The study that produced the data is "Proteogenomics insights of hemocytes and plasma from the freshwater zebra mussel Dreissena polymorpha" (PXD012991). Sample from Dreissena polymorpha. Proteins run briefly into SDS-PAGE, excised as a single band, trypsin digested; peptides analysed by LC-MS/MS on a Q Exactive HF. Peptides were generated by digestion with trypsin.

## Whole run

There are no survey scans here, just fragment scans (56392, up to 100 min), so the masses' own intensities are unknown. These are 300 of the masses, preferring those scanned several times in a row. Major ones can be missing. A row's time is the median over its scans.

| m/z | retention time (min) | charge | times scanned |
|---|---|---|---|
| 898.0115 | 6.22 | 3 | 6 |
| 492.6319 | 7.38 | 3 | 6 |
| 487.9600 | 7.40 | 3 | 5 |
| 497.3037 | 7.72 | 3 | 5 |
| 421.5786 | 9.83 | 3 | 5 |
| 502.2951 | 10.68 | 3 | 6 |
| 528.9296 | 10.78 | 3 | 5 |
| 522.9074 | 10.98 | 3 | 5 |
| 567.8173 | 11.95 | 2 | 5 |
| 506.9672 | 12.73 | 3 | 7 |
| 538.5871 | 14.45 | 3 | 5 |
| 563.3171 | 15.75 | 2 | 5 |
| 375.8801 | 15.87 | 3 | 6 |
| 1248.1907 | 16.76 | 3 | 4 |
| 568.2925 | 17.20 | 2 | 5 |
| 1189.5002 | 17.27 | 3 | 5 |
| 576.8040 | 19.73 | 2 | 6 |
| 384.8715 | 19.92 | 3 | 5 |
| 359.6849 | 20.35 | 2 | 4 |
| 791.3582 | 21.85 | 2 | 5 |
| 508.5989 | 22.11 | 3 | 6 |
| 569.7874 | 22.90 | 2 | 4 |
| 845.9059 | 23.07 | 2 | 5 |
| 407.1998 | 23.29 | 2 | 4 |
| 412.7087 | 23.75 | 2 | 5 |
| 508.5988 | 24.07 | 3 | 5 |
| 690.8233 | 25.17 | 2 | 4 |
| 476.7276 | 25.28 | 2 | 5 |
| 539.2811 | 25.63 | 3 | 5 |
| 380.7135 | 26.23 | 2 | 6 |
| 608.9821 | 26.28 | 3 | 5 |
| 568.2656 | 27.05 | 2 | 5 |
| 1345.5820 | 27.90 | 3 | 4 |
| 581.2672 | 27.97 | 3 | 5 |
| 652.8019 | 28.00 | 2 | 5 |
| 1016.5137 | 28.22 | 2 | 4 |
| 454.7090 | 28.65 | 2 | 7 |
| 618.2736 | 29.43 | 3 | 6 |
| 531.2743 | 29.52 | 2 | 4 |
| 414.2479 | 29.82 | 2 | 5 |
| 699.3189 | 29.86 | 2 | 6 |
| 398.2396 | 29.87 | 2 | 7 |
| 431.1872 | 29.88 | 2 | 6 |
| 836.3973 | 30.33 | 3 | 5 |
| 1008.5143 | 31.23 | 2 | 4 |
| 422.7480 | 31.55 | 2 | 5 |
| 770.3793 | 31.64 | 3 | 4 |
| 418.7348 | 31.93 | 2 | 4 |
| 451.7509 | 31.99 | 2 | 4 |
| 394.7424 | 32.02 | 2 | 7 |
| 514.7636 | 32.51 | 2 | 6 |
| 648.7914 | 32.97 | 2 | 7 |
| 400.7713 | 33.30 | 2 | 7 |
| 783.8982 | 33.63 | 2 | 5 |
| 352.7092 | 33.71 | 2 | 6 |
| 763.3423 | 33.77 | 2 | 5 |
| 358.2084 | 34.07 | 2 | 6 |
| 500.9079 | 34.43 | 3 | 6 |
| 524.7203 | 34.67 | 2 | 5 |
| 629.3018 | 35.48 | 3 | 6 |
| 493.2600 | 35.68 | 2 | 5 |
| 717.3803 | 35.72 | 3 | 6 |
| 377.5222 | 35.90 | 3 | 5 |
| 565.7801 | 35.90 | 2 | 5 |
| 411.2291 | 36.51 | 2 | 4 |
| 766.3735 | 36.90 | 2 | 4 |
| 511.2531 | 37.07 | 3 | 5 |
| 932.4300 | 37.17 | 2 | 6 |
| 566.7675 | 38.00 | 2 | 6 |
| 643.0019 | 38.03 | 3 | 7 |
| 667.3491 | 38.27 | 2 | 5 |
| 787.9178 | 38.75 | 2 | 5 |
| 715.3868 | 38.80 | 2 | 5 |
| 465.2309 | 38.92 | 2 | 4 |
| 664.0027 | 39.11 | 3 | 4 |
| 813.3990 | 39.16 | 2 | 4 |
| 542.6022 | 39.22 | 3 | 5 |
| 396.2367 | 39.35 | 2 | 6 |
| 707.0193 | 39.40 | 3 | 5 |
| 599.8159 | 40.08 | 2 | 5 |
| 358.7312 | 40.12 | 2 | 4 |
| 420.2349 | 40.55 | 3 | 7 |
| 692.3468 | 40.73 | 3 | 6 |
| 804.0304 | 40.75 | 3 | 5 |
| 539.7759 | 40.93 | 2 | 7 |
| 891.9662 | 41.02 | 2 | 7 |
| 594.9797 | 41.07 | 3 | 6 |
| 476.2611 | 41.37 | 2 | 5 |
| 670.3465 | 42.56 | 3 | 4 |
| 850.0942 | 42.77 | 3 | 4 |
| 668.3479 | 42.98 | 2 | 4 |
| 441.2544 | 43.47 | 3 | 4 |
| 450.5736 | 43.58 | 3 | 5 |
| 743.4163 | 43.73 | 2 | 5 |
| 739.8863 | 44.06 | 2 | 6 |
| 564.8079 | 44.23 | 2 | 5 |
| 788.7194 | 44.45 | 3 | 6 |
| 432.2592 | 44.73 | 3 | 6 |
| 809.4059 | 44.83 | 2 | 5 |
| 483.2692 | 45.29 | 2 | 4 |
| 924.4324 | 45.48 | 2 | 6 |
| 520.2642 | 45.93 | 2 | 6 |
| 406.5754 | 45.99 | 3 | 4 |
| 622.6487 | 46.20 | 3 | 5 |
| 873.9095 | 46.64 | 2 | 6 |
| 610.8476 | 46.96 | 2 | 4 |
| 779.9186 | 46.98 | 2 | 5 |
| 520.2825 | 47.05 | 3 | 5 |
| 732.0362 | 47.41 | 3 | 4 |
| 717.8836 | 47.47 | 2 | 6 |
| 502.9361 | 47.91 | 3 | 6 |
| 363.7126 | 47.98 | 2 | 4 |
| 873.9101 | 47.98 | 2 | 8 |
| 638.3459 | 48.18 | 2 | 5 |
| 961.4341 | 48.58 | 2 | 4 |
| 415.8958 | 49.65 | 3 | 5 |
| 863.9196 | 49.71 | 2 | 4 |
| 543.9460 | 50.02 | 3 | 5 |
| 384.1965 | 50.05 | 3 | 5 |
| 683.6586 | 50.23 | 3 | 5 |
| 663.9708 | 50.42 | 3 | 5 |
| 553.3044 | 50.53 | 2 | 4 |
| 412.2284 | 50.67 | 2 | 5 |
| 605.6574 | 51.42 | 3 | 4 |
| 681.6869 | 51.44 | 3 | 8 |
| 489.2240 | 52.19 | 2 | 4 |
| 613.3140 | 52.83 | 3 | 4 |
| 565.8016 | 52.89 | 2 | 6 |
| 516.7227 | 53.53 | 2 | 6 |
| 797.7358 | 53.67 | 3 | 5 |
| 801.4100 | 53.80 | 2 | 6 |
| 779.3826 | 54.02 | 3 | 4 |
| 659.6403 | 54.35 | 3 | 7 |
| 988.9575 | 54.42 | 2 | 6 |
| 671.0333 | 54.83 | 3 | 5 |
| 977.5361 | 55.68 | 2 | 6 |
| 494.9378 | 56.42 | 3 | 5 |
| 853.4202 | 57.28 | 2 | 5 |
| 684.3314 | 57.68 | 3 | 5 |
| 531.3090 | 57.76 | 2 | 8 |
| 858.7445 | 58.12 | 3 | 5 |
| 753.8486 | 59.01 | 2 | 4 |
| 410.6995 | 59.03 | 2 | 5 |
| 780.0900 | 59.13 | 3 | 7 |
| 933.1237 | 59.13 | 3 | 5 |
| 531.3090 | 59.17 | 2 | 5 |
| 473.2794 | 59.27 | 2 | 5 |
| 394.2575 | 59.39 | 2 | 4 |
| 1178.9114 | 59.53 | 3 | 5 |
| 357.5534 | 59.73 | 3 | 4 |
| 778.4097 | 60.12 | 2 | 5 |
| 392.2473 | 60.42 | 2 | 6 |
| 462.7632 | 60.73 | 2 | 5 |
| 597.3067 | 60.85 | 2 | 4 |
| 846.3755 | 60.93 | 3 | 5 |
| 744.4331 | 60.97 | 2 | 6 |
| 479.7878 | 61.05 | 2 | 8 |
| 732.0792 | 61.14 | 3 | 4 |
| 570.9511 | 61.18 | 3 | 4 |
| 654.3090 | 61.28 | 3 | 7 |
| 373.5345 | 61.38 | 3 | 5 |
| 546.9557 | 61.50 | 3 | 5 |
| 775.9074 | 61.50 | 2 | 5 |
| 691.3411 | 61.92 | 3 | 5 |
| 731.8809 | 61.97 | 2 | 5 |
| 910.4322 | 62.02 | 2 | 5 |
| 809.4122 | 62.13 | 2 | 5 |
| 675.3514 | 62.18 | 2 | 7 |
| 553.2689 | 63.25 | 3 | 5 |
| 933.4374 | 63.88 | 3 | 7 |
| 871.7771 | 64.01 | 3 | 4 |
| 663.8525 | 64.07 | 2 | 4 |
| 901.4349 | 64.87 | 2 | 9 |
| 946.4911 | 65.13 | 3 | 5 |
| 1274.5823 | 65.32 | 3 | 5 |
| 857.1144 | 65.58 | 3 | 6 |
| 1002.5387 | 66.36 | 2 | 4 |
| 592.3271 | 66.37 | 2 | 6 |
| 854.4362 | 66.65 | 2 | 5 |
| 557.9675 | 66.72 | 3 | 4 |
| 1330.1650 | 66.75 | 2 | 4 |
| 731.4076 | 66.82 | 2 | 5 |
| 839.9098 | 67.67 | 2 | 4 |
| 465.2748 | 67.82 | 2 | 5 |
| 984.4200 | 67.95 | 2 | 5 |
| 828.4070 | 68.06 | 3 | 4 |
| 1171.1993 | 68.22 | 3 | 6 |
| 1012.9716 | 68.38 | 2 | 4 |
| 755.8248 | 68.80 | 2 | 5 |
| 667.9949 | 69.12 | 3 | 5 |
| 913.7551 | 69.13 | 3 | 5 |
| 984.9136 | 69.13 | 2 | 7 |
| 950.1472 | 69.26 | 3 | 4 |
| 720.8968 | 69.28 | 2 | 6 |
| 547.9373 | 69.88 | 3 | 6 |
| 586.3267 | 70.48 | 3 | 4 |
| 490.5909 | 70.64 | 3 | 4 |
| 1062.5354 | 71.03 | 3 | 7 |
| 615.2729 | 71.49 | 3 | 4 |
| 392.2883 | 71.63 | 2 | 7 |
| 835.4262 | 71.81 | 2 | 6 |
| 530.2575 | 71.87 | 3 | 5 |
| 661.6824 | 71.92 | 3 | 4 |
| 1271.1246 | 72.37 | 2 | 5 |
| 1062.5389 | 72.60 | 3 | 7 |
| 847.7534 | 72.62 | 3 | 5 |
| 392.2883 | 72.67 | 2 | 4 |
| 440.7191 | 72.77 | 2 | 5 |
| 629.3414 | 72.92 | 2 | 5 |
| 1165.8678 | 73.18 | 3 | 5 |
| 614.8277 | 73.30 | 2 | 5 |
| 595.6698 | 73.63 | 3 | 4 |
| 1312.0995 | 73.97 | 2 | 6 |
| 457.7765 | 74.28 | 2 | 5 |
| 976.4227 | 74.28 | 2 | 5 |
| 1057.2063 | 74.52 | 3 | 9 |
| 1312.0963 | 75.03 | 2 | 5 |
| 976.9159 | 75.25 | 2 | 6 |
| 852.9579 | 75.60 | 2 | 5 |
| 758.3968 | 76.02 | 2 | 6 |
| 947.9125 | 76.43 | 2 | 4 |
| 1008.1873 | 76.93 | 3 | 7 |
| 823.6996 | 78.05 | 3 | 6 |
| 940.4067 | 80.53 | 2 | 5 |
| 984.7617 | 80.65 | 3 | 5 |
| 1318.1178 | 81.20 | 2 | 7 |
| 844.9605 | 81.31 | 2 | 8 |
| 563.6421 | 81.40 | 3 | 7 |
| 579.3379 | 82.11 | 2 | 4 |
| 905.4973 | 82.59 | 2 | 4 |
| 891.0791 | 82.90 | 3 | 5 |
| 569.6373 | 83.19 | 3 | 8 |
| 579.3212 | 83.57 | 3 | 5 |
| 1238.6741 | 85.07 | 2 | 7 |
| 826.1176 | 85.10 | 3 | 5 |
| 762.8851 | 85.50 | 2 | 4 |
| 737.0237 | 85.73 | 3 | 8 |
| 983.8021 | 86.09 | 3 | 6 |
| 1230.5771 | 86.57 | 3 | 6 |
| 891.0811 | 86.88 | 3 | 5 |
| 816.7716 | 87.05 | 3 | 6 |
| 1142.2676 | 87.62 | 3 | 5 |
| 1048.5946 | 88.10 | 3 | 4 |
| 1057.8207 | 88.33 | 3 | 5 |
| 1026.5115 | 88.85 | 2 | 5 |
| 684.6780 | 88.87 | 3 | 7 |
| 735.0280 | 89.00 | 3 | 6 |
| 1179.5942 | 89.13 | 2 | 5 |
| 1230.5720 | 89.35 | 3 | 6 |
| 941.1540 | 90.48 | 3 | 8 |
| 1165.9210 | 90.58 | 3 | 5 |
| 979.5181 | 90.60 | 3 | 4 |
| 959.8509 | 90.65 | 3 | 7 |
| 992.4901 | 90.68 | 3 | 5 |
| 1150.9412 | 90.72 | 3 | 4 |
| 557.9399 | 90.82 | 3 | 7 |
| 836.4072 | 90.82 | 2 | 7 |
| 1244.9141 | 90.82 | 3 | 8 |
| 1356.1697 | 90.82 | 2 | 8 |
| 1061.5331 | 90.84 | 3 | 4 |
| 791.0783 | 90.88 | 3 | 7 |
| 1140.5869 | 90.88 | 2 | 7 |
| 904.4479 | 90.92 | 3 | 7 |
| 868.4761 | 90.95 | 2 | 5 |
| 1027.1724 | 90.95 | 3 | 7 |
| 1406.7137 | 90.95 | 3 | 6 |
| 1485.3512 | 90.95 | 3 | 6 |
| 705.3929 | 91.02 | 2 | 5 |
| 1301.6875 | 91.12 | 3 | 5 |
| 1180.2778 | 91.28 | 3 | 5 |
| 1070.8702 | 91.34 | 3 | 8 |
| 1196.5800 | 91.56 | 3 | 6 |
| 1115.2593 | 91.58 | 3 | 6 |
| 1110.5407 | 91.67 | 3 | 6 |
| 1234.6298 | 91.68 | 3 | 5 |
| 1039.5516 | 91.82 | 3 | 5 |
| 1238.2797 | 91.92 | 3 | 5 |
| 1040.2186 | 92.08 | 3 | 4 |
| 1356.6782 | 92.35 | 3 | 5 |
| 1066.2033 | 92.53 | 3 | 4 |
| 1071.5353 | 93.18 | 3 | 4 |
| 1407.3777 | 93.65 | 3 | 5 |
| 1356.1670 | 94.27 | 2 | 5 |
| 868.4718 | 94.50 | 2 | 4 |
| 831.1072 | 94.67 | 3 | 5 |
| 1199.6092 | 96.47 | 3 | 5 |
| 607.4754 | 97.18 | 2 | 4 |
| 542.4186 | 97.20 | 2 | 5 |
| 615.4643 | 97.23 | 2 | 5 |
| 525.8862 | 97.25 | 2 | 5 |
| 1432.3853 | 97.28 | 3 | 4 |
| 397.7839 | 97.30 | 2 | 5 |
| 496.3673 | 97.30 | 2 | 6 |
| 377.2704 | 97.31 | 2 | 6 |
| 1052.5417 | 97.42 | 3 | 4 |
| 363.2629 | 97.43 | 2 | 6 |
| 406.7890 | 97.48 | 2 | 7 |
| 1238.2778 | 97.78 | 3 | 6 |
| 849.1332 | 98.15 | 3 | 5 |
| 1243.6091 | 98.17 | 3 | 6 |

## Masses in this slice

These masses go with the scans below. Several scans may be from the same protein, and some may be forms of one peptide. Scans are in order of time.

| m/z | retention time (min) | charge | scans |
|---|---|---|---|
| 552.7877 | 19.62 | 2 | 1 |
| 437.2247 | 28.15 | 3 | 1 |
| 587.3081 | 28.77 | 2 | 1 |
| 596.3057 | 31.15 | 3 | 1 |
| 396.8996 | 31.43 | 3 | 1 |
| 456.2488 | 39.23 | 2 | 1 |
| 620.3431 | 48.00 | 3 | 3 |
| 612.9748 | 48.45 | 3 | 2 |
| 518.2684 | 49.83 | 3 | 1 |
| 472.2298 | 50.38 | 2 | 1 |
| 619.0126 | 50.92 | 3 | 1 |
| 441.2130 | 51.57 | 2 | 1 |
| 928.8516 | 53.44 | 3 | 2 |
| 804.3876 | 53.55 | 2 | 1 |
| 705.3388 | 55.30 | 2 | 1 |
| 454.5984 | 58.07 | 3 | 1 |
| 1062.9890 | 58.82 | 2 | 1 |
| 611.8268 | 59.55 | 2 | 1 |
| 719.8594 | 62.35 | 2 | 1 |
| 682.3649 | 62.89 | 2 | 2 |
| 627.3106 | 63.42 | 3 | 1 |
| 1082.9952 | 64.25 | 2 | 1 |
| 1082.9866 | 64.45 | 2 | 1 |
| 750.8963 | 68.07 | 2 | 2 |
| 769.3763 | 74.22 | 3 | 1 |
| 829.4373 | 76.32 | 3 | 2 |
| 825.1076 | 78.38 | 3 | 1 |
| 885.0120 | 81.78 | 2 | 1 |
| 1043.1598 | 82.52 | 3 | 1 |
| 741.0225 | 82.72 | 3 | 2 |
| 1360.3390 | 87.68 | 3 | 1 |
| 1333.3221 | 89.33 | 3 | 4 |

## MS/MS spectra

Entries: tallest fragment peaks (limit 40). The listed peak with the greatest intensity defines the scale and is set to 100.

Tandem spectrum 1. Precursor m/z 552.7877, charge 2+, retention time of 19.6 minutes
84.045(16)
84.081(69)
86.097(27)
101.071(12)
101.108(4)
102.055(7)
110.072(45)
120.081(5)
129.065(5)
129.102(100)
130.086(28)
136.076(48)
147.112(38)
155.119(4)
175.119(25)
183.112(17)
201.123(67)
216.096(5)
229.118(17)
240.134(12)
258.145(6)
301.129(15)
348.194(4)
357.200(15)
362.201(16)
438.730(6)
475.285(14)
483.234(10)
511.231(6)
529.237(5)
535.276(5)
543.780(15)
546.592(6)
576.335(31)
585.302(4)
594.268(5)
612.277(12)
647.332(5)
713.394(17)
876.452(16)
Putative IDs: {"EVYHTLSQK": "99%"}
Source protein: Glycerol-3-phosphate dehydrogenase [NAD(+)] (DPMN_078870, A0A9D3YR99)
Fragment ions: y1 (147.112) | y3 (362.201) | y4 (475.285) | y5 (576.335) | y6 (713.394) | y6++ (357.200) | y7 (876.452) | y7++ (438.730) | b2 (229.118) | b4 (529.237) | y1-H2O (129.102) | y1-NH3 (130.086) | y2-NH3 (258.145) | y6-H2O++ (348.194) | b4-H2O (511.231) | b5-H2O (612.277) | a1 (102.055) | a2 (201.123) | prec-H2O++ (543.780) | int(SQ) (216.096) | int(YH) (301.129) | E-H2O immonium (84.045) | K-NH3 immonium (84.081) | L/I immonium (86.097) | Q immonium (101.071) | K immonium (101.108) | H immonium (110.072) | Y immonium (136.076)

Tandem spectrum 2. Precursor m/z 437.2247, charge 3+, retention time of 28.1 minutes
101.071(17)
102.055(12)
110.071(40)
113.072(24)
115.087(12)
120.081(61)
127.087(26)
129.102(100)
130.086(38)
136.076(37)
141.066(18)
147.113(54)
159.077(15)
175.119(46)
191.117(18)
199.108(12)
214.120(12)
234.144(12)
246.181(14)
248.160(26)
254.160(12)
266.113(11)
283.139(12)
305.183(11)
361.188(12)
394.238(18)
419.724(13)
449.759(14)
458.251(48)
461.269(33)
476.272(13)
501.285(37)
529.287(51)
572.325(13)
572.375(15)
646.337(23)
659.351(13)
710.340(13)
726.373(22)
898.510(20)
Putative IDs: {"RPFGAASM[Oxidation]DITK": "99%"}
Source protein: Dedicator of cytokinesis 1 (DPMN_068051, A0A9D3Z0D1)
Fragment ions: y1 (147.113) | y2 (248.160) | y4 (476.272) | y6 (710.340) | b2 (254.160) | b4 (458.251) | b5 (529.287) | y1-H2O (129.102) | y1-NH3 (130.086) | y6-CH4SO (646.337) | F immonium (120.081)

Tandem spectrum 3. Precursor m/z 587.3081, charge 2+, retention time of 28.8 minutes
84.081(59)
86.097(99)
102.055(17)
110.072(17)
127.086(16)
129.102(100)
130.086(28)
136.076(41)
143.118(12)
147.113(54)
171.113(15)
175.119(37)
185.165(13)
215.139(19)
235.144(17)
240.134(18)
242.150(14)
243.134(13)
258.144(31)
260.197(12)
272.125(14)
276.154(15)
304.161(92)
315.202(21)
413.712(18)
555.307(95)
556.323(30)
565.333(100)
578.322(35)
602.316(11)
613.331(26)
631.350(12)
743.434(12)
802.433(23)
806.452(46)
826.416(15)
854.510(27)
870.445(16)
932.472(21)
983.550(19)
Putative IDs: {"QIAK[Carbamyl]EDDALK": "35%"}
Source protein: non-specific serine/threonine protein kinase (DPMN_026910, A0A9D4LU96), if the peptide is right
Fragment ions: y1 (147.113) | y2 (260.197) | y8 (932.472) | b2 (242.150) | b5 (613.331) | y1-H2O (129.102) | y1-NH3 (130.086) | K-NH3 immonium (84.081) | L/I immonium (86.097) | E immonium (102.055)

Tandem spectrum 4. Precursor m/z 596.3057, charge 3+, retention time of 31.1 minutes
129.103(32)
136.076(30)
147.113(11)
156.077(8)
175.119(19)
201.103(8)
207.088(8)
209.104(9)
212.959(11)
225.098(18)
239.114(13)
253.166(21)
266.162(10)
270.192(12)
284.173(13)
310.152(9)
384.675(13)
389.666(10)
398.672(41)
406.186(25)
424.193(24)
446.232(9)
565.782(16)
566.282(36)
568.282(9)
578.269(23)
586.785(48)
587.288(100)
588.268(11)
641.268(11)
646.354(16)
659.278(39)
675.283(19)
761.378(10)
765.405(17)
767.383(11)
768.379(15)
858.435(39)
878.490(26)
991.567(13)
Putative IDs: {"HSTFDAHILGSHSLHK": "90%"}
Source protein: Thiaminase-2/PQQC domain-containing protein (DPMN_125119, A0A9D4GTD5)
Fragment ions: y1 (147.113) | y2 (284.173) | y7 (765.405) | y8 (878.490) | y9 (991.567) | b2 (225.098) | b6 (659.278) | b7++ (398.672) | y1-H2O (129.103) | y2-H2O (266.162) | b2-H2O (207.088) | b6-H2O (641.268) | b7-H2O++ (389.666)

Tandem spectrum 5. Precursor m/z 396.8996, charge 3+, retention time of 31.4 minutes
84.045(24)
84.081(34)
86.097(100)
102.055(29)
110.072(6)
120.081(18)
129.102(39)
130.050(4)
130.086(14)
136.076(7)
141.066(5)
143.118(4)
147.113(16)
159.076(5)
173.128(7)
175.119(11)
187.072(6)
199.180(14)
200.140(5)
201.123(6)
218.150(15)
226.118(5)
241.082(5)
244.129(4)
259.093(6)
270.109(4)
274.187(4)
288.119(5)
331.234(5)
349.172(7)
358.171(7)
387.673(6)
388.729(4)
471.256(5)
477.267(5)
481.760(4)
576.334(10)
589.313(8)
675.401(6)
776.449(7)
Putative IDs: {"LLGETVVKSDK": "99%"}
Source protein: Glycerol-3-phosphate dehydrogenase [NAD(+)] (DPMN_078870, A0A9D3YR99)
Fragment ions: y1 (147.113) | y3 (349.172) | y4 (477.267) | y5 (576.334) | y6 (675.401) | y7 (776.449) | y7++ (388.729) | y9++ (481.760) | y1-H2O (129.102) | y1-NH3 (130.086) | y2-H2O (244.129) | a2 (199.180) | int(GE-CO) (159.076) | int(TV-CO) (173.128) | int(GE) (187.072) | int(TV) (201.123) | int(GET-H2O) (270.109) | int(GET) (288.119) | E-H2O immonium (84.045) | K-NH3 immonium (84.081) | L/I immonium (86.097) | E immonium (102.055)

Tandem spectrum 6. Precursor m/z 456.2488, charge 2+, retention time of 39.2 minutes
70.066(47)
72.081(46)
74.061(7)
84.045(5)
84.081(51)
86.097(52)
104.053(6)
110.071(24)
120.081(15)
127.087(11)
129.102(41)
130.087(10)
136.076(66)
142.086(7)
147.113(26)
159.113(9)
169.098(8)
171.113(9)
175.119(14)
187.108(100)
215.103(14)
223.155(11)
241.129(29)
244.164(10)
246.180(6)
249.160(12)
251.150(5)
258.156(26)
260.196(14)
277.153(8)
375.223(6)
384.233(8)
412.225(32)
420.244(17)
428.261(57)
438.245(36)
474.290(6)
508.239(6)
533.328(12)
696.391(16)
Putative IDs: not identified

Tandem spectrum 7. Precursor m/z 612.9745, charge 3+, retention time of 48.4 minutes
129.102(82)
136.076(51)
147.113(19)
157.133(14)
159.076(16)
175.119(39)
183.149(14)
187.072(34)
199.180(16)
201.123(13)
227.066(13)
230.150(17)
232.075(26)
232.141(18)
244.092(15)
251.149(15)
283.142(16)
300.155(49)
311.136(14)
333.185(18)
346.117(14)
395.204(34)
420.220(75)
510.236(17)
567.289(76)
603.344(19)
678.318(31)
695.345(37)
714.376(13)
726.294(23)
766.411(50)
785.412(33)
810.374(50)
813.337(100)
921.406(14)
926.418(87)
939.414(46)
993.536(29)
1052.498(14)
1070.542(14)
Putative IDs: {"TKQVEQALEDQFSTGR": "99%"}
Source protein: 40S ribosomal protein S8 (DPMN_156012, A0A9D4FUT1)
Fragment ions: y1 (175.119) | y2 (232.141) | y3 (333.185) | y4 (420.220) | y5 (567.289) | y6 (695.345) | y7 (810.374) | y8 (939.414) | y9 (1052.498) | b2 (230.150) | b6 (714.376) | b7 (785.412) | y6-NH3 (678.318) | y8-H2O (921.406)
Likely co-fragmented peptide: AC[Carbamidomethyl]NIYLSEVR, 2+, precursor 612.80. Ions: b2 (232.075) | b3 (346.117) | y5 (603.344) | y6 (766.411) | y8 (993.536)

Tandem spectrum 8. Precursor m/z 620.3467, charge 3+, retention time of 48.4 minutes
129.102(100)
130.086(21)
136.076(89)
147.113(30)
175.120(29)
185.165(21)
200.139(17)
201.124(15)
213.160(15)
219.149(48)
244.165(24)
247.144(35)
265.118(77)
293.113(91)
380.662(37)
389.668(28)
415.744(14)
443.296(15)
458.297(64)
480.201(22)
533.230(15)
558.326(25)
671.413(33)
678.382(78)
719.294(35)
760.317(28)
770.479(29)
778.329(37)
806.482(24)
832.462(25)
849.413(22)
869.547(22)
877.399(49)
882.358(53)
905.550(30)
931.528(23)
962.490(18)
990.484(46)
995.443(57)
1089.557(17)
Putative IDs: {"RYC[Carbamidomethyl]PNSVLVVIDAKPK": "99%"}
Source protein: 26S proteasome non-ATPase regulatory subunit 7 (DPMN_169920, A0A9D4DWX2)
Fragment ions: y1 (147.113) | y2 (244.165) | y4 (443.296) | y5 (558.326) | y6 (671.413) | y7 (770.479) | y8 (869.547) | b3 (480.201) | b6 (778.329) | b6++ (389.668) | b7 (877.399) | b8 (990.484) | b9 (1089.557) | y1-H2O (129.102) | y1-NH3 (130.086) | b6-H2O (760.317) | b6-H2O++ (380.662) | a8 (962.490) | Y immonium (136.076)

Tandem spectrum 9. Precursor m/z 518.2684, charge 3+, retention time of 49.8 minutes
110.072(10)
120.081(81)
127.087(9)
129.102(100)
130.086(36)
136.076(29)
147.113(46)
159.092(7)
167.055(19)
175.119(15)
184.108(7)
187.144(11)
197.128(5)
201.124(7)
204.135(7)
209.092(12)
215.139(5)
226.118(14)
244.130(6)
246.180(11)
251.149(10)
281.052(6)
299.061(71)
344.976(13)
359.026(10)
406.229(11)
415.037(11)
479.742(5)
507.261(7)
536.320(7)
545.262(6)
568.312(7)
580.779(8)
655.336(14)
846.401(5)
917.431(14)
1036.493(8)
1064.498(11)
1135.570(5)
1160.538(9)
Putative IDs: {"DKNERPFAMAFVK": "99%"}
Source protein: Dedicator of cytokinesis 1 (DPMN_068051, A0A9D3Z0D1)
Fragment ions: y1 (147.113) | y2 (246.180) | y3++ (197.128) | y11++ (655.336) | b2 (244.130) | b8++ (479.742) | b9++ (545.262) | b10 (1160.538) | b10++ (580.779) | y1-H2O (129.102) | y1-NH3 (130.086) | b2-H2O (226.118) | F immonium (120.081)

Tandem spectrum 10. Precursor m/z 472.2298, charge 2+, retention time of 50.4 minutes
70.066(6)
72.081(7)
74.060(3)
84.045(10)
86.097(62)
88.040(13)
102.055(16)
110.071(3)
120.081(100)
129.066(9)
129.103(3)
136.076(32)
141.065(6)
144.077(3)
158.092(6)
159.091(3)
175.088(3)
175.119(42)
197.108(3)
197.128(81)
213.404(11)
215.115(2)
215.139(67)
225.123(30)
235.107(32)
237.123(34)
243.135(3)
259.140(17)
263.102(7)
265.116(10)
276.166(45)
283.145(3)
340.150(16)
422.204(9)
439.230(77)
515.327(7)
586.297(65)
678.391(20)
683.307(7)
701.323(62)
Putative IDs: {"ELDFYTR": "95%"}
Source protein: 40S ribosomal protein S8 (DPMN_156012, A0A9D4FUT1)
Fragment ions: y1 (175.119) | y2 (276.166) | y3 (439.230) | y4 (586.297) | y5 (701.323) | b2 (243.135) | y1-NH3 (158.092) | y2-NH3 (259.140) | y3-NH3 (422.204) | b2-H2O (225.123) | b3-H2O (340.150) | a1 (102.055) | a2 (215.139) | int(DF-CO) (235.107) | int(YT-CO) (237.123) | int(DF) (263.102) | int(YT) (265.116) | T immonium (74.060) | E-H2O immonium (84.045) | L/I immonium (86.097) | D immonium (88.040) | F immonium (120.081) | Y immonium (136.076)

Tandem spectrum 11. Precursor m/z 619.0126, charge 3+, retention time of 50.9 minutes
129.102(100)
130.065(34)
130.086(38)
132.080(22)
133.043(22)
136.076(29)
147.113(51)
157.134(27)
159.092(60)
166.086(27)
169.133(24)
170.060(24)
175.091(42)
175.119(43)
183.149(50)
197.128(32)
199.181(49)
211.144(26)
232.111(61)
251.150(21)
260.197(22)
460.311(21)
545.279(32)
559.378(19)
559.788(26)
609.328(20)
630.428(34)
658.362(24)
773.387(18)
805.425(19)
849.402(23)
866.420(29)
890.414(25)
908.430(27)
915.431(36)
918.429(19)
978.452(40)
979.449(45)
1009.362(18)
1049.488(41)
Putative IDs: {"AMQEHVKDTALAVSLIK with an M+1 precursor": "90%"}
Source protein: Glycerol-3-phosphate dehydrogenase [NAD(+)] (DPMN_078870, A0A9D3YR99)
Fragment ions: y1 (147.113) | y2 (260.197) | y4 (460.311) | y5 (559.378) | y6 (630.428) | y1-H2O (129.102) | y1-NH3 (130.086) | a2 (175.091)

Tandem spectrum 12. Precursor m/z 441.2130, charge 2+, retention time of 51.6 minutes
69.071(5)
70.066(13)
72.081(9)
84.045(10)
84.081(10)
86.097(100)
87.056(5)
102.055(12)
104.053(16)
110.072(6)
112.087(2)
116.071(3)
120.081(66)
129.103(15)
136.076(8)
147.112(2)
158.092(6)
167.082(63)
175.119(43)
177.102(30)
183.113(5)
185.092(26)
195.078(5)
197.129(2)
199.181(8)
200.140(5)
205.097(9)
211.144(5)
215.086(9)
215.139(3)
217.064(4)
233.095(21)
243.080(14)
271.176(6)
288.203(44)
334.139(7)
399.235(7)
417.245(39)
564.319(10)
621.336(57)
Putative IDs: {"EMGFEIR": "99%"}
Source protein: Dedicator of cytokinesis 1 (DPMN_068051, A0A9D3Z0D1)
Fragment ions: y1 (175.119) | y2 (288.203) | y3 (417.245) | y4 (564.319) | y5 (621.336) | y1-NH3 (158.092) | y2-NH3 (271.176) | y3-H2O (399.235) | b2-H2O (243.080) | a1 (102.055) | a2 (233.095) | int(GF-CO) (177.102) | int(GF) (205.097) | int(GFE) (334.139) | E-H2O immonium (84.045) | L/I immonium (86.097) | M immonium (104.053) | R-NH3 immonium (112.087) | F immonium (120.081)

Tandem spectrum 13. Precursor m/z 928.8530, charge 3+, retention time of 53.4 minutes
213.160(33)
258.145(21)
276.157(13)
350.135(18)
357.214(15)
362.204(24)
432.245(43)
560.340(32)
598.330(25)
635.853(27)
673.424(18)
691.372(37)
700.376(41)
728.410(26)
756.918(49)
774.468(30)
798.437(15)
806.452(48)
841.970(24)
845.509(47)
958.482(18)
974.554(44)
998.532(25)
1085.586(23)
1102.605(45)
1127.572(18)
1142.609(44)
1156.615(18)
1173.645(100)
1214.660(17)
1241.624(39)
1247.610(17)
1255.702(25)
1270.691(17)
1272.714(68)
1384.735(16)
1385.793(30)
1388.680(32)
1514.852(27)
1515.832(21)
Putative IDs: none found

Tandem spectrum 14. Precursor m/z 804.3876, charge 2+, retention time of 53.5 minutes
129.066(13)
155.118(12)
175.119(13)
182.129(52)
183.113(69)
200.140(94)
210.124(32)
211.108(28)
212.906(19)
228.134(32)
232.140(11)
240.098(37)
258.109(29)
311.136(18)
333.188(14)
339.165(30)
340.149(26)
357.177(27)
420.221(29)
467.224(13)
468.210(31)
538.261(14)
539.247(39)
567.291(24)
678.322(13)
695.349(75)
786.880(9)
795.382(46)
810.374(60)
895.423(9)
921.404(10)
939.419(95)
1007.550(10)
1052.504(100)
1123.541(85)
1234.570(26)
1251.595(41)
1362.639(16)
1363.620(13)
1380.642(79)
Compared with scan 7, the neutral mass is about 229.14 Da lighter. Shared peaks include that scan's y2, y3, y4, y5, y6, y7, y8 and y9.
Putative IDs: {"QVEQALEDQFSTGR": "99%"}
Source protein: 40S ribosomal protein S8 (DPMN_156012, A0A9D4FUT1)
Fragment ions: y1 (175.119) | y2 (232.140) | y3 (333.188) | y4 (420.221) | y5 (567.291) | y6 (695.349) | y7 (810.374) | y8 (939.419) | y9 (1052.504) | y10 (1123.541) | y11 (1251.595) | y12 (1380.642) | b2 (228.134) | b3 (357.177) | y6-NH3 (678.322) | y8-H2O (921.404) | y11-NH3 (1234.570) | y12-H2O (1362.639) | y12-NH3 (1363.620) | b2-H2O (210.124) | b2-NH3 (211.108) | b3-H2O (339.165) | b3-NH3 (340.149) | b4-H2O (467.224) | b4-NH3 (468.210) | b5-H2O (538.261) | b5-NH3 (539.247) | b8-H2O (895.423) | a2 (200.140) | prec-H2O++ (795.382) | int(EQ-H2O) (240.098) | int(EQ) (258.109)

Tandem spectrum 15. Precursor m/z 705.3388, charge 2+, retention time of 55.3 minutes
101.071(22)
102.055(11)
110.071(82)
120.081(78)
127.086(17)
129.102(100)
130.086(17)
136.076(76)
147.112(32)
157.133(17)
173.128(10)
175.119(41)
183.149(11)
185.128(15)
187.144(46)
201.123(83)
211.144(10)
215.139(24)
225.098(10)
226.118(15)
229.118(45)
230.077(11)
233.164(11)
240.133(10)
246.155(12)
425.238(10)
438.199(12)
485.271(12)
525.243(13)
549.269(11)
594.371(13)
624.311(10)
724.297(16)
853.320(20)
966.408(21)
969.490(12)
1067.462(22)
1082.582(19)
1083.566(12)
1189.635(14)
Putative IDs: {"DILTLEC[Carbamidomethyl]NSSEK with an M+1 precursor": "99%"}
Source protein: Dedicator of cytokinesis 1 (DPMN_068051, A0A9D3Z0D1)
Fragment ions: y1 (147.112) | y6 (724.297) | y7 (853.320) | y8 (966.408) | y9 (1067.462) | b2 (229.118) | y1-H2O (129.102) | y1-NH3 (130.086) | b4-H2O (425.238) | a2 (201.123) | E immonium (102.055)

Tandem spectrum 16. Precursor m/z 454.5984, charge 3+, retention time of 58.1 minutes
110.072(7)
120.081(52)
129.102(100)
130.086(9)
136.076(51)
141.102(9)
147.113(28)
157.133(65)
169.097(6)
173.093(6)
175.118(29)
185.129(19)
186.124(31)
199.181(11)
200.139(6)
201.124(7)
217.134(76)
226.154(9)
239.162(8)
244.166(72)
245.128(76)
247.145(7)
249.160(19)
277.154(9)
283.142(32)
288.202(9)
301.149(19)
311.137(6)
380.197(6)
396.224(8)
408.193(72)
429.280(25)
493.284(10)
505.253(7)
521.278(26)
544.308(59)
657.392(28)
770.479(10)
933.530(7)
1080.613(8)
Putative IDs: {"IAPFYIIDGKPK": "99%"}
Source protein: Uncharacterized protein (DPMN_010717, A0A9D4N3P1)
Fragment ions: y1 (147.113) | y2 (244.166) | y4 (429.280) | y5 (544.308) | y6 (657.392) | y7 (770.479) | y8 (933.530) | y9 (1080.613) | b2 (185.129) | y1-H2O (129.102) | y1-NH3 (130.086) | y2-H2O (226.154) | a2 (157.133) | int(AP-CO) (141.102) | int(AP) (169.097) | int(GK) (186.124) | int(PF-CO) (217.134) | int(PF) (245.128) | int(YI-CO) (249.160) | int(YI) (277.154) | int(FY-CO) (283.142) | int(DGK) (301.149) | int(FY) (311.137) | int(PFY) (408.193) | int(PFYI) (521.278) | F immonium (120.081) | Y immonium (136.076)

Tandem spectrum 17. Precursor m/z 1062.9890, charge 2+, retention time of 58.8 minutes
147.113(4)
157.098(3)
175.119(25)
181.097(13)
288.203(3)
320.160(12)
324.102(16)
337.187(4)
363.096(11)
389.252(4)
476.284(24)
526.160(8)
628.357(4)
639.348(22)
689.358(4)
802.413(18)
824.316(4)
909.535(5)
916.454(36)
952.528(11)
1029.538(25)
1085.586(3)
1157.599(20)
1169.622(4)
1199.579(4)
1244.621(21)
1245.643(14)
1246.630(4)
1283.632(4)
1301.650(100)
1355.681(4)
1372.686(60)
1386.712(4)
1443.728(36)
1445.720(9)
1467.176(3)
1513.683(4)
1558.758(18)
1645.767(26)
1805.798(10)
Putative IDs: {"GVYC[Carbamidomethyl]SDAAGSQINYYSTIR": "99%"}
Source protein: Di-N-acetylchitobiase (DPMN_062221, A0A9D4HJ44)
Fragment ions: y1 (175.119) | y2 (288.203) | y3 (389.252) | y4 (476.284) | y5 (639.348) | y6 (802.413) | y7 (916.454) | y8 (1029.538) | y9 (1157.599) | y10 (1244.621) | y11 (1301.650) | y12 (1372.686) | y13 (1443.728) | y14 (1558.758) | y15 (1645.767) | y16 (1805.798) | b2 (157.098) | b3 (320.160) | b8 (824.316) | y11-H2O (1283.632) | int(YC[Carbamidomethyl]) (324.102) | int(C[Carbamidomethyl]SD) (363.096) | int(YC[Carbamidomethyl]SD) (526.160)

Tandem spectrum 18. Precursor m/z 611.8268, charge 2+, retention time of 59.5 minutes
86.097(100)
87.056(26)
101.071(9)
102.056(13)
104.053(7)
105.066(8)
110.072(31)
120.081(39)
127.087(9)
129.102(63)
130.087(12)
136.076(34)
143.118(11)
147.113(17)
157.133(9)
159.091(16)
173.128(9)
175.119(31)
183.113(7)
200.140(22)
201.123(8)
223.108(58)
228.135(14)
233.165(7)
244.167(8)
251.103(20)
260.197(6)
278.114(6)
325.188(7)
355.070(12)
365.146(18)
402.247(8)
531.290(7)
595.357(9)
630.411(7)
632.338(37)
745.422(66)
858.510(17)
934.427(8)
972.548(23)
Putative IDs: {"SYNILTENLR": "99%"}
Source protein: non-specific serine/threonine protein kinase (DPMN_026910, A0A9D4LU96)
Fragment ions: y1 (175.119) | y3 (402.247) | y4 (531.290) | y5 (632.338) | y6 (745.422) | y7 (858.510) | y8 (972.548) | b2 (251.103) | b3 (365.146) | a2 (223.108) | int(NI-CO) (200.140) | int(NI) (228.135) | int(YN) (278.114) | L/I immonium (86.097) | N immonium (87.056) | E immonium (102.056) | Y immonium (136.076)

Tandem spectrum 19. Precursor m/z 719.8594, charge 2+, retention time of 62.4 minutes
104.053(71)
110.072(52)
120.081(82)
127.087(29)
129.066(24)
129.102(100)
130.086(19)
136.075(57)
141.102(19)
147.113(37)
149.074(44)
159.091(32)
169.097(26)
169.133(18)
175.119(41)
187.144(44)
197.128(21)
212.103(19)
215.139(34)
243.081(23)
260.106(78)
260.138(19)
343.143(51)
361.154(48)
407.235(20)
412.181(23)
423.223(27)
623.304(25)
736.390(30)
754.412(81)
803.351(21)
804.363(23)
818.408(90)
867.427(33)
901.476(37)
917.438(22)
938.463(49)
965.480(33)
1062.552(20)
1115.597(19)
Putative IDs: {"MQTLFPNAELM[Oxidation]K": "99%"}
Source protein: Dedicator of cytokinesis 1 (DPMN_068051, A0A9D3Z0D1)
Fragment ions: y1 (147.113) | y3 (407.235) | y7 (818.408) | y8 (965.480) | b2 (260.106) | b3 (361.154) | y1-H2O (129.102) | y1-NH3 (130.086) | y7-CH4SO (754.412) | y8-CH4SO (901.476) | b2-NH3 (243.081) | b3-H2O (343.143) | int(PNAE) (412.181) | M immonium (104.053) | F immonium (120.081)

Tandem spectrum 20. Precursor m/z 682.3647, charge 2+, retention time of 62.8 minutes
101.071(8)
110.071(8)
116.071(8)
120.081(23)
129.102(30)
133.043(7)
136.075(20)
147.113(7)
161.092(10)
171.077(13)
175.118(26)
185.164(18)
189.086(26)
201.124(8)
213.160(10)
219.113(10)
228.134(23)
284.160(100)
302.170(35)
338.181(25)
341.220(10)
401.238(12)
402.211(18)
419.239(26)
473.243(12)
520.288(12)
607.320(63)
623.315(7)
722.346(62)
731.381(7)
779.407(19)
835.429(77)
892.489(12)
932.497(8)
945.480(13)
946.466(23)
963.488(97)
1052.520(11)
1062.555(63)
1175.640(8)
Putative IDs: {"STIVQIDSTPFR": "99%"}
Source protein: 40S ribosomal protein S8 (DPMN_156012, A0A9D4FUT1)
Fragment ions: y1 (175.118) | y3 (419.239) | y4 (520.288) | y5 (607.320) | y6 (722.346) | y7 (835.429) | y8 (963.488) | y9 (1062.555) | y10 (1175.640) | b2 (189.086) | b3 (302.170) | b4 (401.238) | b9 (945.480) | y3-NH3 (402.211) | y8-NH3 (946.466) | y8-H2O++ (473.243) | b2-H2O (171.077) | b3-H2O (284.160) | a2 (161.092) | int(IV-CO) (185.164) | int(IV) (213.160) | int(VQ) (228.134) | int(IVQ) (341.220) | Q immonium (101.071) | F immonium (120.081)
Likely co-fragmented peptide: QALC[Carbamidomethyl]IGVAVDYR, 2+, precursor 682.85. Ions: y2 (338.181) | y5 (623.315) | y7 (779.407) | y8 (892.489) | y9 (1052.520)

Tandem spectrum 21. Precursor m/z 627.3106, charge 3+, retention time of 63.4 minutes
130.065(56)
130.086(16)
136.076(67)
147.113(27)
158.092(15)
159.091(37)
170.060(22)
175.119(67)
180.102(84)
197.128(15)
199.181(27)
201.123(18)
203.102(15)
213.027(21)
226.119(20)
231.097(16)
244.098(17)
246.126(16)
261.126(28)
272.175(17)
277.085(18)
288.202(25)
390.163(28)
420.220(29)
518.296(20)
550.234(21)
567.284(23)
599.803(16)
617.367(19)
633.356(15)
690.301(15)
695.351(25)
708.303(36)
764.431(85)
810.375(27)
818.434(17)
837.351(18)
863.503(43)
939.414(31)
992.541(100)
Putative IDs: {"TK[Carbamyl]QVEQALEDQFSTGR": "30%", "[Carbamyl]-TKQVEQALEDQFSTGR": "5%"}
Source protein: 40S ribosomal protein S8 (DPMN_156012, A0A9D4FUT1), if the peptide is right
Fragment ions under the best match: y1 (175.119) | y4 (420.220) | y5 (567.284) | y6 (695.351) | y7 (810.375) | y8 (939.414) | y1-NH3 (158.092)

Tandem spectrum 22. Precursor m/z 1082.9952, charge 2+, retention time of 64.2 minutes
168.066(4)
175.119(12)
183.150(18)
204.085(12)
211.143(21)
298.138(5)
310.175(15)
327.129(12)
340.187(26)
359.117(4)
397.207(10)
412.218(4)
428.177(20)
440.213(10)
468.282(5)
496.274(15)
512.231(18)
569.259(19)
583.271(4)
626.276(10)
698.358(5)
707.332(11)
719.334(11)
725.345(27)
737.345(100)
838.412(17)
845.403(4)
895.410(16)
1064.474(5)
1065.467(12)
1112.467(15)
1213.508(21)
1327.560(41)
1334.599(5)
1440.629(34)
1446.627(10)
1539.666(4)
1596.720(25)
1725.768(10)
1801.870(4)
Putative IDs: {"GGDPLEGVINTGC[Carbamidomethyl]GTPGASDYK": "99%"}
Source protein: Dedicator of cytokinesis 1 (DPMN_068051, A0A9D3Z0D1)
Fragment ions: y2 (310.175) | y4 (512.231) | y5 (583.271) | y7 (737.345) | y9 (895.410) | y11 (1112.467) | y12 (1213.508) | y13 (1327.560) | y14 (1440.629) | y16 (1596.720) | y17 (1725.768) | b4 (327.129) | b5 (440.213) | b6 (569.259) | b7 (626.276) | b8 (725.345) | y7-H2O (719.334) | b8-H2O (707.332) | a5 (412.218) | int(PL-CO) (183.150) | int(PL) (211.143) | int(PLE) (340.187) | int(PLEG) (397.207) | int(PGASD) (428.177) | int(PLEGV) (496.274)

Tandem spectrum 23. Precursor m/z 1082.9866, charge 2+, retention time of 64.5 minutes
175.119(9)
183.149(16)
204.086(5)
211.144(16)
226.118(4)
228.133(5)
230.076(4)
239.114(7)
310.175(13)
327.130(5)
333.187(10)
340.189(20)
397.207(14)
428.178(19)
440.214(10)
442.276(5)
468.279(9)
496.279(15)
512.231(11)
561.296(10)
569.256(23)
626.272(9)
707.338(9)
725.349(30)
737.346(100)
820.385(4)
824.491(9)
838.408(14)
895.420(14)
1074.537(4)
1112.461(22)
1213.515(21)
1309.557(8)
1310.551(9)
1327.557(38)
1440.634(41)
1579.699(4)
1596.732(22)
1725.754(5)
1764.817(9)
The same precursor as scan 22 and at about the same time. The peaks in common include scan 22's y7, y9, y11, y12, y13, y14, y16 and y17.
Putative IDs: {"GGDPLEGVINTGC[Carbamidomethyl]GTPGASDYK": "90%"}
Source protein: Dedicator of cytokinesis 1 (DPMN_068051, A0A9D3Z0D1)
Fragment ions: y2 (310.175) | y4 (512.231) | y7 (737.346) | y8 (838.408) | y9 (895.420) | y11 (1112.461) | y12 (1213.515) | y13 (1327.557) | y14 (1440.634) | y16 (1596.732) | y17 (1725.754) | b3 (230.076) | b4 (327.130) | b5 (440.214) | b6 (569.256) | b7 (626.272) | b8 (725.349) | y8-H2O (820.385) | y13-H2O (1309.557) | y16-NH3 (1579.699) | b8-H2O (707.338) | b14-NH3 (1310.551) | int(PL-CO) (183.149) | int(PL) (211.144) | int(PGA) (226.118) | int(IN) (228.133) | int(PLE) (340.189) | int(PLEG) (397.207) | int(PGASD) (428.178) | int(PLEGV) (496.279)

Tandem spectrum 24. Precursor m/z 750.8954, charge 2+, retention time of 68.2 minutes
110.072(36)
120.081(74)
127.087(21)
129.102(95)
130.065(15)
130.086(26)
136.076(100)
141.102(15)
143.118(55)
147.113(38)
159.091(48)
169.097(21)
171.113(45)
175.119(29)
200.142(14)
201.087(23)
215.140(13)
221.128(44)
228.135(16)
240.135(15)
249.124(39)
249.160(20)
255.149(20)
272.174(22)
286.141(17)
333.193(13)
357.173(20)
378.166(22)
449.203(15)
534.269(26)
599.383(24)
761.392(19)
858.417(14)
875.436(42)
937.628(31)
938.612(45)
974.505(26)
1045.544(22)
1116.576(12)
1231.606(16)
Putative IDs: {"GIVDAAVNGGISNWK": "99%"}
Source protein: Dedicator of cytokinesis 1 (DPMN_068051, A0A9D3Z0D1)
Fragment ions: y1 (147.113) | y2 (333.193) | y4 (534.269) | y7 (761.392) | y8 (875.436) | y9 (974.505) | y10 (1045.544) | y11 (1116.576) | y12 (1231.606) | b2 (171.113) | y1-H2O (129.102) | y1-NH3 (130.086) | y8-NH3 (858.417) | a2 (143.118) | int(GGI) (228.135) | int(VDA) (286.141) | W immonium (159.091)

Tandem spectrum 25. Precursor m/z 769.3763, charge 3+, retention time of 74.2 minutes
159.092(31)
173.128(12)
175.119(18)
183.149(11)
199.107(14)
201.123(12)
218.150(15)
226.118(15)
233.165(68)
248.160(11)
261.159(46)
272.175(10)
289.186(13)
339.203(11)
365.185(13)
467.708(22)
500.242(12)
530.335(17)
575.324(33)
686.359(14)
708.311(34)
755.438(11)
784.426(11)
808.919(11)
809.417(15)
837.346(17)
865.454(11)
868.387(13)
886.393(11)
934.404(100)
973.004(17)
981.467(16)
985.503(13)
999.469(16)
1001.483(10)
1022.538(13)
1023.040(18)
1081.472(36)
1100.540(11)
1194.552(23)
Putative IDs: {"EC[Carbamidomethyl]GKWPQIIIFPEGTC[Carbamidomethyl]TNR": "90%"}
Source protein: EF-hand domain-containing protein (DPMN_179722, A0A9D4IML2)
Fragment ions: y1 (175.119) | y6 (708.311) | y7 (837.346) | y8 (934.404) | y8++ (467.708) | y9 (1081.472) | y10 (1194.552) | b7 (886.393) | b8 (999.469) | b8++ (500.242) | b7-H2O (868.387) | b8-H2O (981.467) | int(PQ) (226.118) | int(IF-CO) (233.165) | int(IF) (261.159) | int(PQI) (339.203) | W immonium (159.092)

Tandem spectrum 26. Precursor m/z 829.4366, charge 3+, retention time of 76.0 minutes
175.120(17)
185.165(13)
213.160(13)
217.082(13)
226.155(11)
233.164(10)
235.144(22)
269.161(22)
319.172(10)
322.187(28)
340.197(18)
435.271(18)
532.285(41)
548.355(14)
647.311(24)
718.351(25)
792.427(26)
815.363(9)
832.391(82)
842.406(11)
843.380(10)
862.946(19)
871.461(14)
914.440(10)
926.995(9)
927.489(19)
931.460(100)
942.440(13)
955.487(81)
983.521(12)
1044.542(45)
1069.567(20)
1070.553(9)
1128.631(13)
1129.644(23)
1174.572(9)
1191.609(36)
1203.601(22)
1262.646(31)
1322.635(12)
Putative IDs: none found

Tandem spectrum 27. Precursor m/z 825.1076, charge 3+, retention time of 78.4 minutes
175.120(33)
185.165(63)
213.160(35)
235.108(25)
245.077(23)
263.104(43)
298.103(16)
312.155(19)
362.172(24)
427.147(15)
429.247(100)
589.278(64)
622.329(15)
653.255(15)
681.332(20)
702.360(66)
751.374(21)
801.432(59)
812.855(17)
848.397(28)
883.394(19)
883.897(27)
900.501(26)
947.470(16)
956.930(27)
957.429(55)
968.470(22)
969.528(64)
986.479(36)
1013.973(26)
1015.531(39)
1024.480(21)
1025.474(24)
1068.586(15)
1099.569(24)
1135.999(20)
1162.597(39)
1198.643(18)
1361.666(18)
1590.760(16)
Putative IDs: {"IVPDKALSDTTGIFDVVIC[Carbamidomethyl]PGGAK": "90%"}
Source protein: DJ-1/PfpI domain-containing protein (DPMN_123634, A0A9D4GQQ4)
Fragment ions: y5 (429.247) | y6 (589.278) | y7 (702.360) | y8 (801.432) | y9 (900.501) | y10 (1015.531) | y11 (1162.597) | b2 (213.160) | b12 (1198.643) | a2 (185.165) | int(FD-CO) (235.108) | int(FD) (263.104) | int(VPD) (312.155) | int(FDV) (362.172)

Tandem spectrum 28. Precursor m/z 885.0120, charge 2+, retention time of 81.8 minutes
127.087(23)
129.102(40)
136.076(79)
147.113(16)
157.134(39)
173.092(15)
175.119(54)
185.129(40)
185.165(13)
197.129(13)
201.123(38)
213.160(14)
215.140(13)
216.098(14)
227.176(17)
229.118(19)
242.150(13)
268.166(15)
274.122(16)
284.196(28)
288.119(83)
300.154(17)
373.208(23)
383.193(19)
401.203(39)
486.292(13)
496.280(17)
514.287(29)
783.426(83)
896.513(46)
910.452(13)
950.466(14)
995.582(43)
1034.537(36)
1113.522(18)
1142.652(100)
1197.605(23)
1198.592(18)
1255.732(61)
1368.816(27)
Putative IDs: {"TADILIFVLPHQFVR": "99%"}
Source protein: Glycerol-3-phosphate dehydrogenase [NAD(+)] (DPMN_078870, A0A9D3YR99)
Fragment ions: y1 (175.119) | y6 (783.426) | y7 (896.513) | y8 (995.582) | y9 (1142.652) | y10 (1255.732) | y11 (1368.816) | b2 (173.092) | b3 (288.119) | b4 (401.203) | b5 (514.287) | b4-H2O (383.193) | b5-H2O (496.280) | a4 (373.208) | a5 (486.292) | int(VL-CO) (185.165) | int(DI-CO) (201.123) | int(VL) (213.160) | int(IL) (227.176) | int(DI) (229.118) | int(ADI) (300.154)

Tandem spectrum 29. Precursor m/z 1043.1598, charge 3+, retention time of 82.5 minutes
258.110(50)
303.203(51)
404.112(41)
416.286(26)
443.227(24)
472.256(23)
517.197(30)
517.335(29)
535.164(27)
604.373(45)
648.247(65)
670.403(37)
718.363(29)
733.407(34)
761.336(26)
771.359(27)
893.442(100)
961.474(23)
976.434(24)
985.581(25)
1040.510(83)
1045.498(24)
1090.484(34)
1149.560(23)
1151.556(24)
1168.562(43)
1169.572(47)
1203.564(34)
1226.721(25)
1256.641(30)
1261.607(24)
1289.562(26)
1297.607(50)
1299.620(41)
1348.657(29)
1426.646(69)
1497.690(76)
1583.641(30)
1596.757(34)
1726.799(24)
Putative IDs: {"IDC[Carbamidomethyl]C[Carbamidomethyl]VLSGANLAQEVAEEQFC[Carbamidomethyl]ESTLGVK": "90%"}
Source protein: Glycerol-3-phosphate dehydrogenase [NAD(+)] (DPMN_078870, A0A9D3YR99)
Fragment ions: y3 (303.203) | y4 (416.286) | y5 (517.335) | y6 (604.373) | y7 (733.407) | y8 (893.442) | y9 (1040.510) | y10 (1168.562) | y11 (1297.607) | y12 (1426.646) | y13 (1497.690) | y14 (1596.757) | b5 (648.247) | b6 (761.336) | b9 (976.434) | b10 (1090.484) | b11 (1203.564) | y10-NH3 (1151.556) | int(QE) (258.110) | int(DC[Carbamidomethyl]C[Carbamidomethyl]V) (535.164) | y10 iso1 (1169.572)

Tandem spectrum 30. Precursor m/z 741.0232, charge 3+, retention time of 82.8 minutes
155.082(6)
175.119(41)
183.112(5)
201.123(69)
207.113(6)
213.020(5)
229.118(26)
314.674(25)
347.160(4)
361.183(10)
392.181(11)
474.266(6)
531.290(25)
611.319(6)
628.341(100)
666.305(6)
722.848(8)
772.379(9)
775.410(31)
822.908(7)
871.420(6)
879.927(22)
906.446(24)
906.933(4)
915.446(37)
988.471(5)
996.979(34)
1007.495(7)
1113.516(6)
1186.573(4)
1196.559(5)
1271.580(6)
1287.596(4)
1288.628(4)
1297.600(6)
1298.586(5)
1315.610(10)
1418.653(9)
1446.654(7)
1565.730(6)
Putative IDs: not identified

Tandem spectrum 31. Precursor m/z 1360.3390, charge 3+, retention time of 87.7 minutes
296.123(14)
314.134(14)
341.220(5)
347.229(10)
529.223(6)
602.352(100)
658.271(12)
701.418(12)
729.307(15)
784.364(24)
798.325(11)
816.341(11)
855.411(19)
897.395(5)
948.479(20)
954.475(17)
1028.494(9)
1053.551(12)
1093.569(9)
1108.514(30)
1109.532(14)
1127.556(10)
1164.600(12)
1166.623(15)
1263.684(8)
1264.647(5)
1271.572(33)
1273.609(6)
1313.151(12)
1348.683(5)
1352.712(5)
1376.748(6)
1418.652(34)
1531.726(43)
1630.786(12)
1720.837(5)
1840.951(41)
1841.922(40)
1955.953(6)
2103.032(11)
Putative IDs: {"GTPSESQEASVLVVAPHSSIFDPLVLFYC[Carbamidomethyl]SC[Carbamidomethyl]VPSAISK": "90%"}
Source protein: EF-hand domain-containing protein (DPMN_179722, A0A9D4IML2)
Fragment ions: y3 (347.229) | y6 (602.352) | y7 (701.418) | y9 (948.479) | y10 (1108.514) | y11 (1271.572) | y12 (1418.652) | y13 (1531.726) | y14 (1630.786) | y16 (1840.951) | y17 (1955.953) | y18 (2103.032) | b8 (816.341) | b8-H2O (798.325) | int(PSE-H2O) (296.123) | int(PSE) (314.134) | int(PSESQ) (529.223) | int(PSESQE) (658.271)

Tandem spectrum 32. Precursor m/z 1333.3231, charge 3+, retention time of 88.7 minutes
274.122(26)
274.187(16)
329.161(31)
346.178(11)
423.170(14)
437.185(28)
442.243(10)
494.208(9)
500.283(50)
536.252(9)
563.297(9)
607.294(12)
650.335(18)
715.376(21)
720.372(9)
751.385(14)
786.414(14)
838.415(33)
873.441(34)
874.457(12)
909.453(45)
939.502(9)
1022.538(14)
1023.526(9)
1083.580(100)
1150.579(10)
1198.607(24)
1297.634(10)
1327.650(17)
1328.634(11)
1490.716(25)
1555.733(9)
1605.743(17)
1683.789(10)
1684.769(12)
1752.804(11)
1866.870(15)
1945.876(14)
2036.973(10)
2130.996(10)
Putative IDs: {"AAWIQQQLAVADKYFLDGINFDYEDPISASQPEVR": "90%"}
Source protein: Di-N-acetylchitobiase (DPMN_062221, A0A9D4HJ44)
Fragment ions: y2 (274.187) | y4 (500.283) | y6 (715.376) | y7 (786.414) | y8 (873.441) | y10 (1083.580) | y11 (1198.607) | y12 (1327.650) | y13 (1490.716) | y14 (1605.743) | y15 (1752.804) | y16 (1866.870) | y18 (2036.973) | b3 (329.161) | b4 (442.243) | b8 (939.502)
Likely co-fragmented peptide: LC[Carbamidomethyl]YVALDFEQEM[Oxidation]QIASTSSSLEK, 2+, precursor 1333.12. Ions: b2 (274.122) | b3 (437.185) | b4 (536.252) | b5 (607.294) | y6 (650.335) | b6 (720.372) | y7 (751.385) | y8 (838.415) | y9 (909.453) | y10 (1022.538) | y12 (1297.634) | y17 (1945.876)

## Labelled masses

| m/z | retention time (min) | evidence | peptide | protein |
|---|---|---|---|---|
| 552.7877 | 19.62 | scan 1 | EVYHTLSQK | Glycerol-3-phosphate dehydrogenase [NAD(+)] (A0A9D3YR99) |
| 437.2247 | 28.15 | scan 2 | RPFGAASM[Oxidation]DITK | Dedicator of cytokinesis 1 (A0A9D3Z0D1) |
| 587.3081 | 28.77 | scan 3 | QIAK[Carbamyl]EDDALK (only a guess) | non-specific serine/threonine protein kinase (A0A9D4LU96), if the peptide is right |
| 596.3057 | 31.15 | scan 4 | HSTFDAHILGSHSLHK | Thiaminase-2/PQQC domain-containing protein (A0A9D4GTD5) |
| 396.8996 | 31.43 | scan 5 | LLGETVVKSDK | Glycerol-3-phosphate dehydrogenase [NAD(+)] (A0A9D3YR99) |
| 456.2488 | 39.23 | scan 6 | no label | - |
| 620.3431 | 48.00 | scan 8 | RYC[Carbamidomethyl]PNSVLVVIDAKPK | 26S proteasome non-ATPase regulatory subunit 7 (A0A9D4DWX2) |
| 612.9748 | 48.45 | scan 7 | TKQVEQALEDQFSTGR | 40S ribosomal protein S8 (A0A9D4FUT1) |
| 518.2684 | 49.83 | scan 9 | DKNERPFAMAFVK | Dedicator of cytokinesis 1 (A0A9D3Z0D1) |
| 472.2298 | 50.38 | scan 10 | ELDFYTR | 40S ribosomal protein S8 (A0A9D4FUT1) |
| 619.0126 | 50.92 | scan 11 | AMQEHVKDTALAVSLIK with an M+1 precursor | Glycerol-3-phosphate dehydrogenase [NAD(+)] (A0A9D3YR99) |
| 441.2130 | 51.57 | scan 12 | EMGFEIR | Dedicator of cytokinesis 1 (A0A9D3Z0D1) |
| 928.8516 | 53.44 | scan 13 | no label | - |
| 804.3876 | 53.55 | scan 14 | QVEQALEDQFSTGR | 40S ribosomal protein S8 (A0A9D4FUT1) |
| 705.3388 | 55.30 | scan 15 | DILTLEC[Carbamidomethyl]NSSEK with an M+1 precursor | Dedicator of cytokinesis 1 (A0A9D3Z0D1) |
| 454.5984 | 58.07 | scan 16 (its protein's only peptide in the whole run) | IAPFYIIDGKPK | Uncharacterized protein (A0A9D4N3P1) (rests on one peptide) |
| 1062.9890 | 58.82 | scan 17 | GVYC[Carbamidomethyl]SDAAGSQINYYSTIR | Di-N-acetylchitobiase (A0A9D4HJ44) |
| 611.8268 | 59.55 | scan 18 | SYNILTENLR | non-specific serine/threonine protein kinase (A0A9D4LU96) |
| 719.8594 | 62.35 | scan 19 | MQTLFPNAELM[Oxidation]K | Dedicator of cytokinesis 1 (A0A9D3Z0D1) |
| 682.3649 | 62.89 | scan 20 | STIVQIDSTPFR | 40S ribosomal protein S8 (A0A9D4FUT1) |
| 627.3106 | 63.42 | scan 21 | TK[Carbamyl]QVEQALEDQFSTGR (only a guess) | 40S ribosomal protein S8 (A0A9D4FUT1), if the peptide is right |
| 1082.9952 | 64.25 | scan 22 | GGDPLEGVINTGC[Carbamidomethyl]GTPGASDYK | Dedicator of cytokinesis 1 (A0A9D3Z0D1) |
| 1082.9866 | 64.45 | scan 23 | GGDPLEGVINTGC[Carbamidomethyl]GTPGASDYK | Dedicator of cytokinesis 1 (A0A9D3Z0D1) |
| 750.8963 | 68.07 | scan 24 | GIVDAAVNGGISNWK | Dedicator of cytokinesis 1 (A0A9D3Z0D1) |
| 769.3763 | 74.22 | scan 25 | EC[Carbamidomethyl]GKWPQIIIFPEGTC[Carbamidomethyl]TNR | EF-hand domain-containing protein (A0A9D4IML2) |
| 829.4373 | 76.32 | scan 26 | no label | - |
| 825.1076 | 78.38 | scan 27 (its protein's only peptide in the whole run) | IVPDKALSDTTGIFDVVIC[Carbamidomethyl]PGGAK | DJ-1/PfpI domain-containing protein (A0A9D4GQQ4) (rests on one peptide) |
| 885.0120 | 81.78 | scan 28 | TADILIFVLPHQFVR | Glycerol-3-phosphate dehydrogenase [NAD(+)] (A0A9D3YR99) |
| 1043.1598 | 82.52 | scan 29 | IDC[Carbamidomethyl]C[Carbamidomethyl]VLSGANLAQEVAEEQFC[Carbamidomethyl]ESTLGVK | Glycerol-3-phosphate dehydrogenase [NAD(+)] (A0A9D3YR99) |
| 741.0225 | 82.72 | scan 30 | no label | - |
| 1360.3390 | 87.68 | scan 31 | GTPSESQEASVLVVAPHSSIFDPLVLFYC[Carbamidomethyl]SC[Carbamidomethyl]VPSAISK | EF-hand domain-containing protein (A0A9D4IML2) |
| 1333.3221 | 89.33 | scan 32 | AAWIQQQLAVADKYFLDGINFDYEDPISASQPEVR | Di-N-acetylchitobiase (A0A9D4HJ44) |

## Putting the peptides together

- Scans 1, 5, 11, 28 and 29: 5 peptides of Glycerol-3-phosphate dehydrogenase [NAD(+)] (DPMN_078870, A0A9D3YR99). These scans cover residues 86-100, 105-121, 144-171, 273-283 and 306-314 of its 350 residues.
- Scans 2, 9, 12, 15, 19, 22, 23 and 24: 7 peptides of Dedicator of cytokinesis 1 (DPMN_068051, A0A9D3Z0D1). These scans cover residues 18-29, 156-177, 222-234, 788-794, 887-898, 1110-1121 and 1261-1275 of its 1381 residues.
- Scans 7, 10, 14 and 20: 4 peptides of 40S ribosomal protein S8 (DPMN_156012, A0A9D4FUT1). These scans cover residues 62-73, 118-133 and 157-163 of its 171 residues. Scan 21 may belong here too.
- Scans 17 and 32: 2 peptides of Di-N-acetylchitobiase (DPMN_062221, A0A9D4HJ44). These scans cover residues 117-151 and 276-294 of its 389 residues.
- Scans 25 and 31: 2 peptides of EF-hand domain-containing protein (DPMN_179722, A0A9D4IML2). These scans cover residues 107-144 and 186-204 of its 519 residues.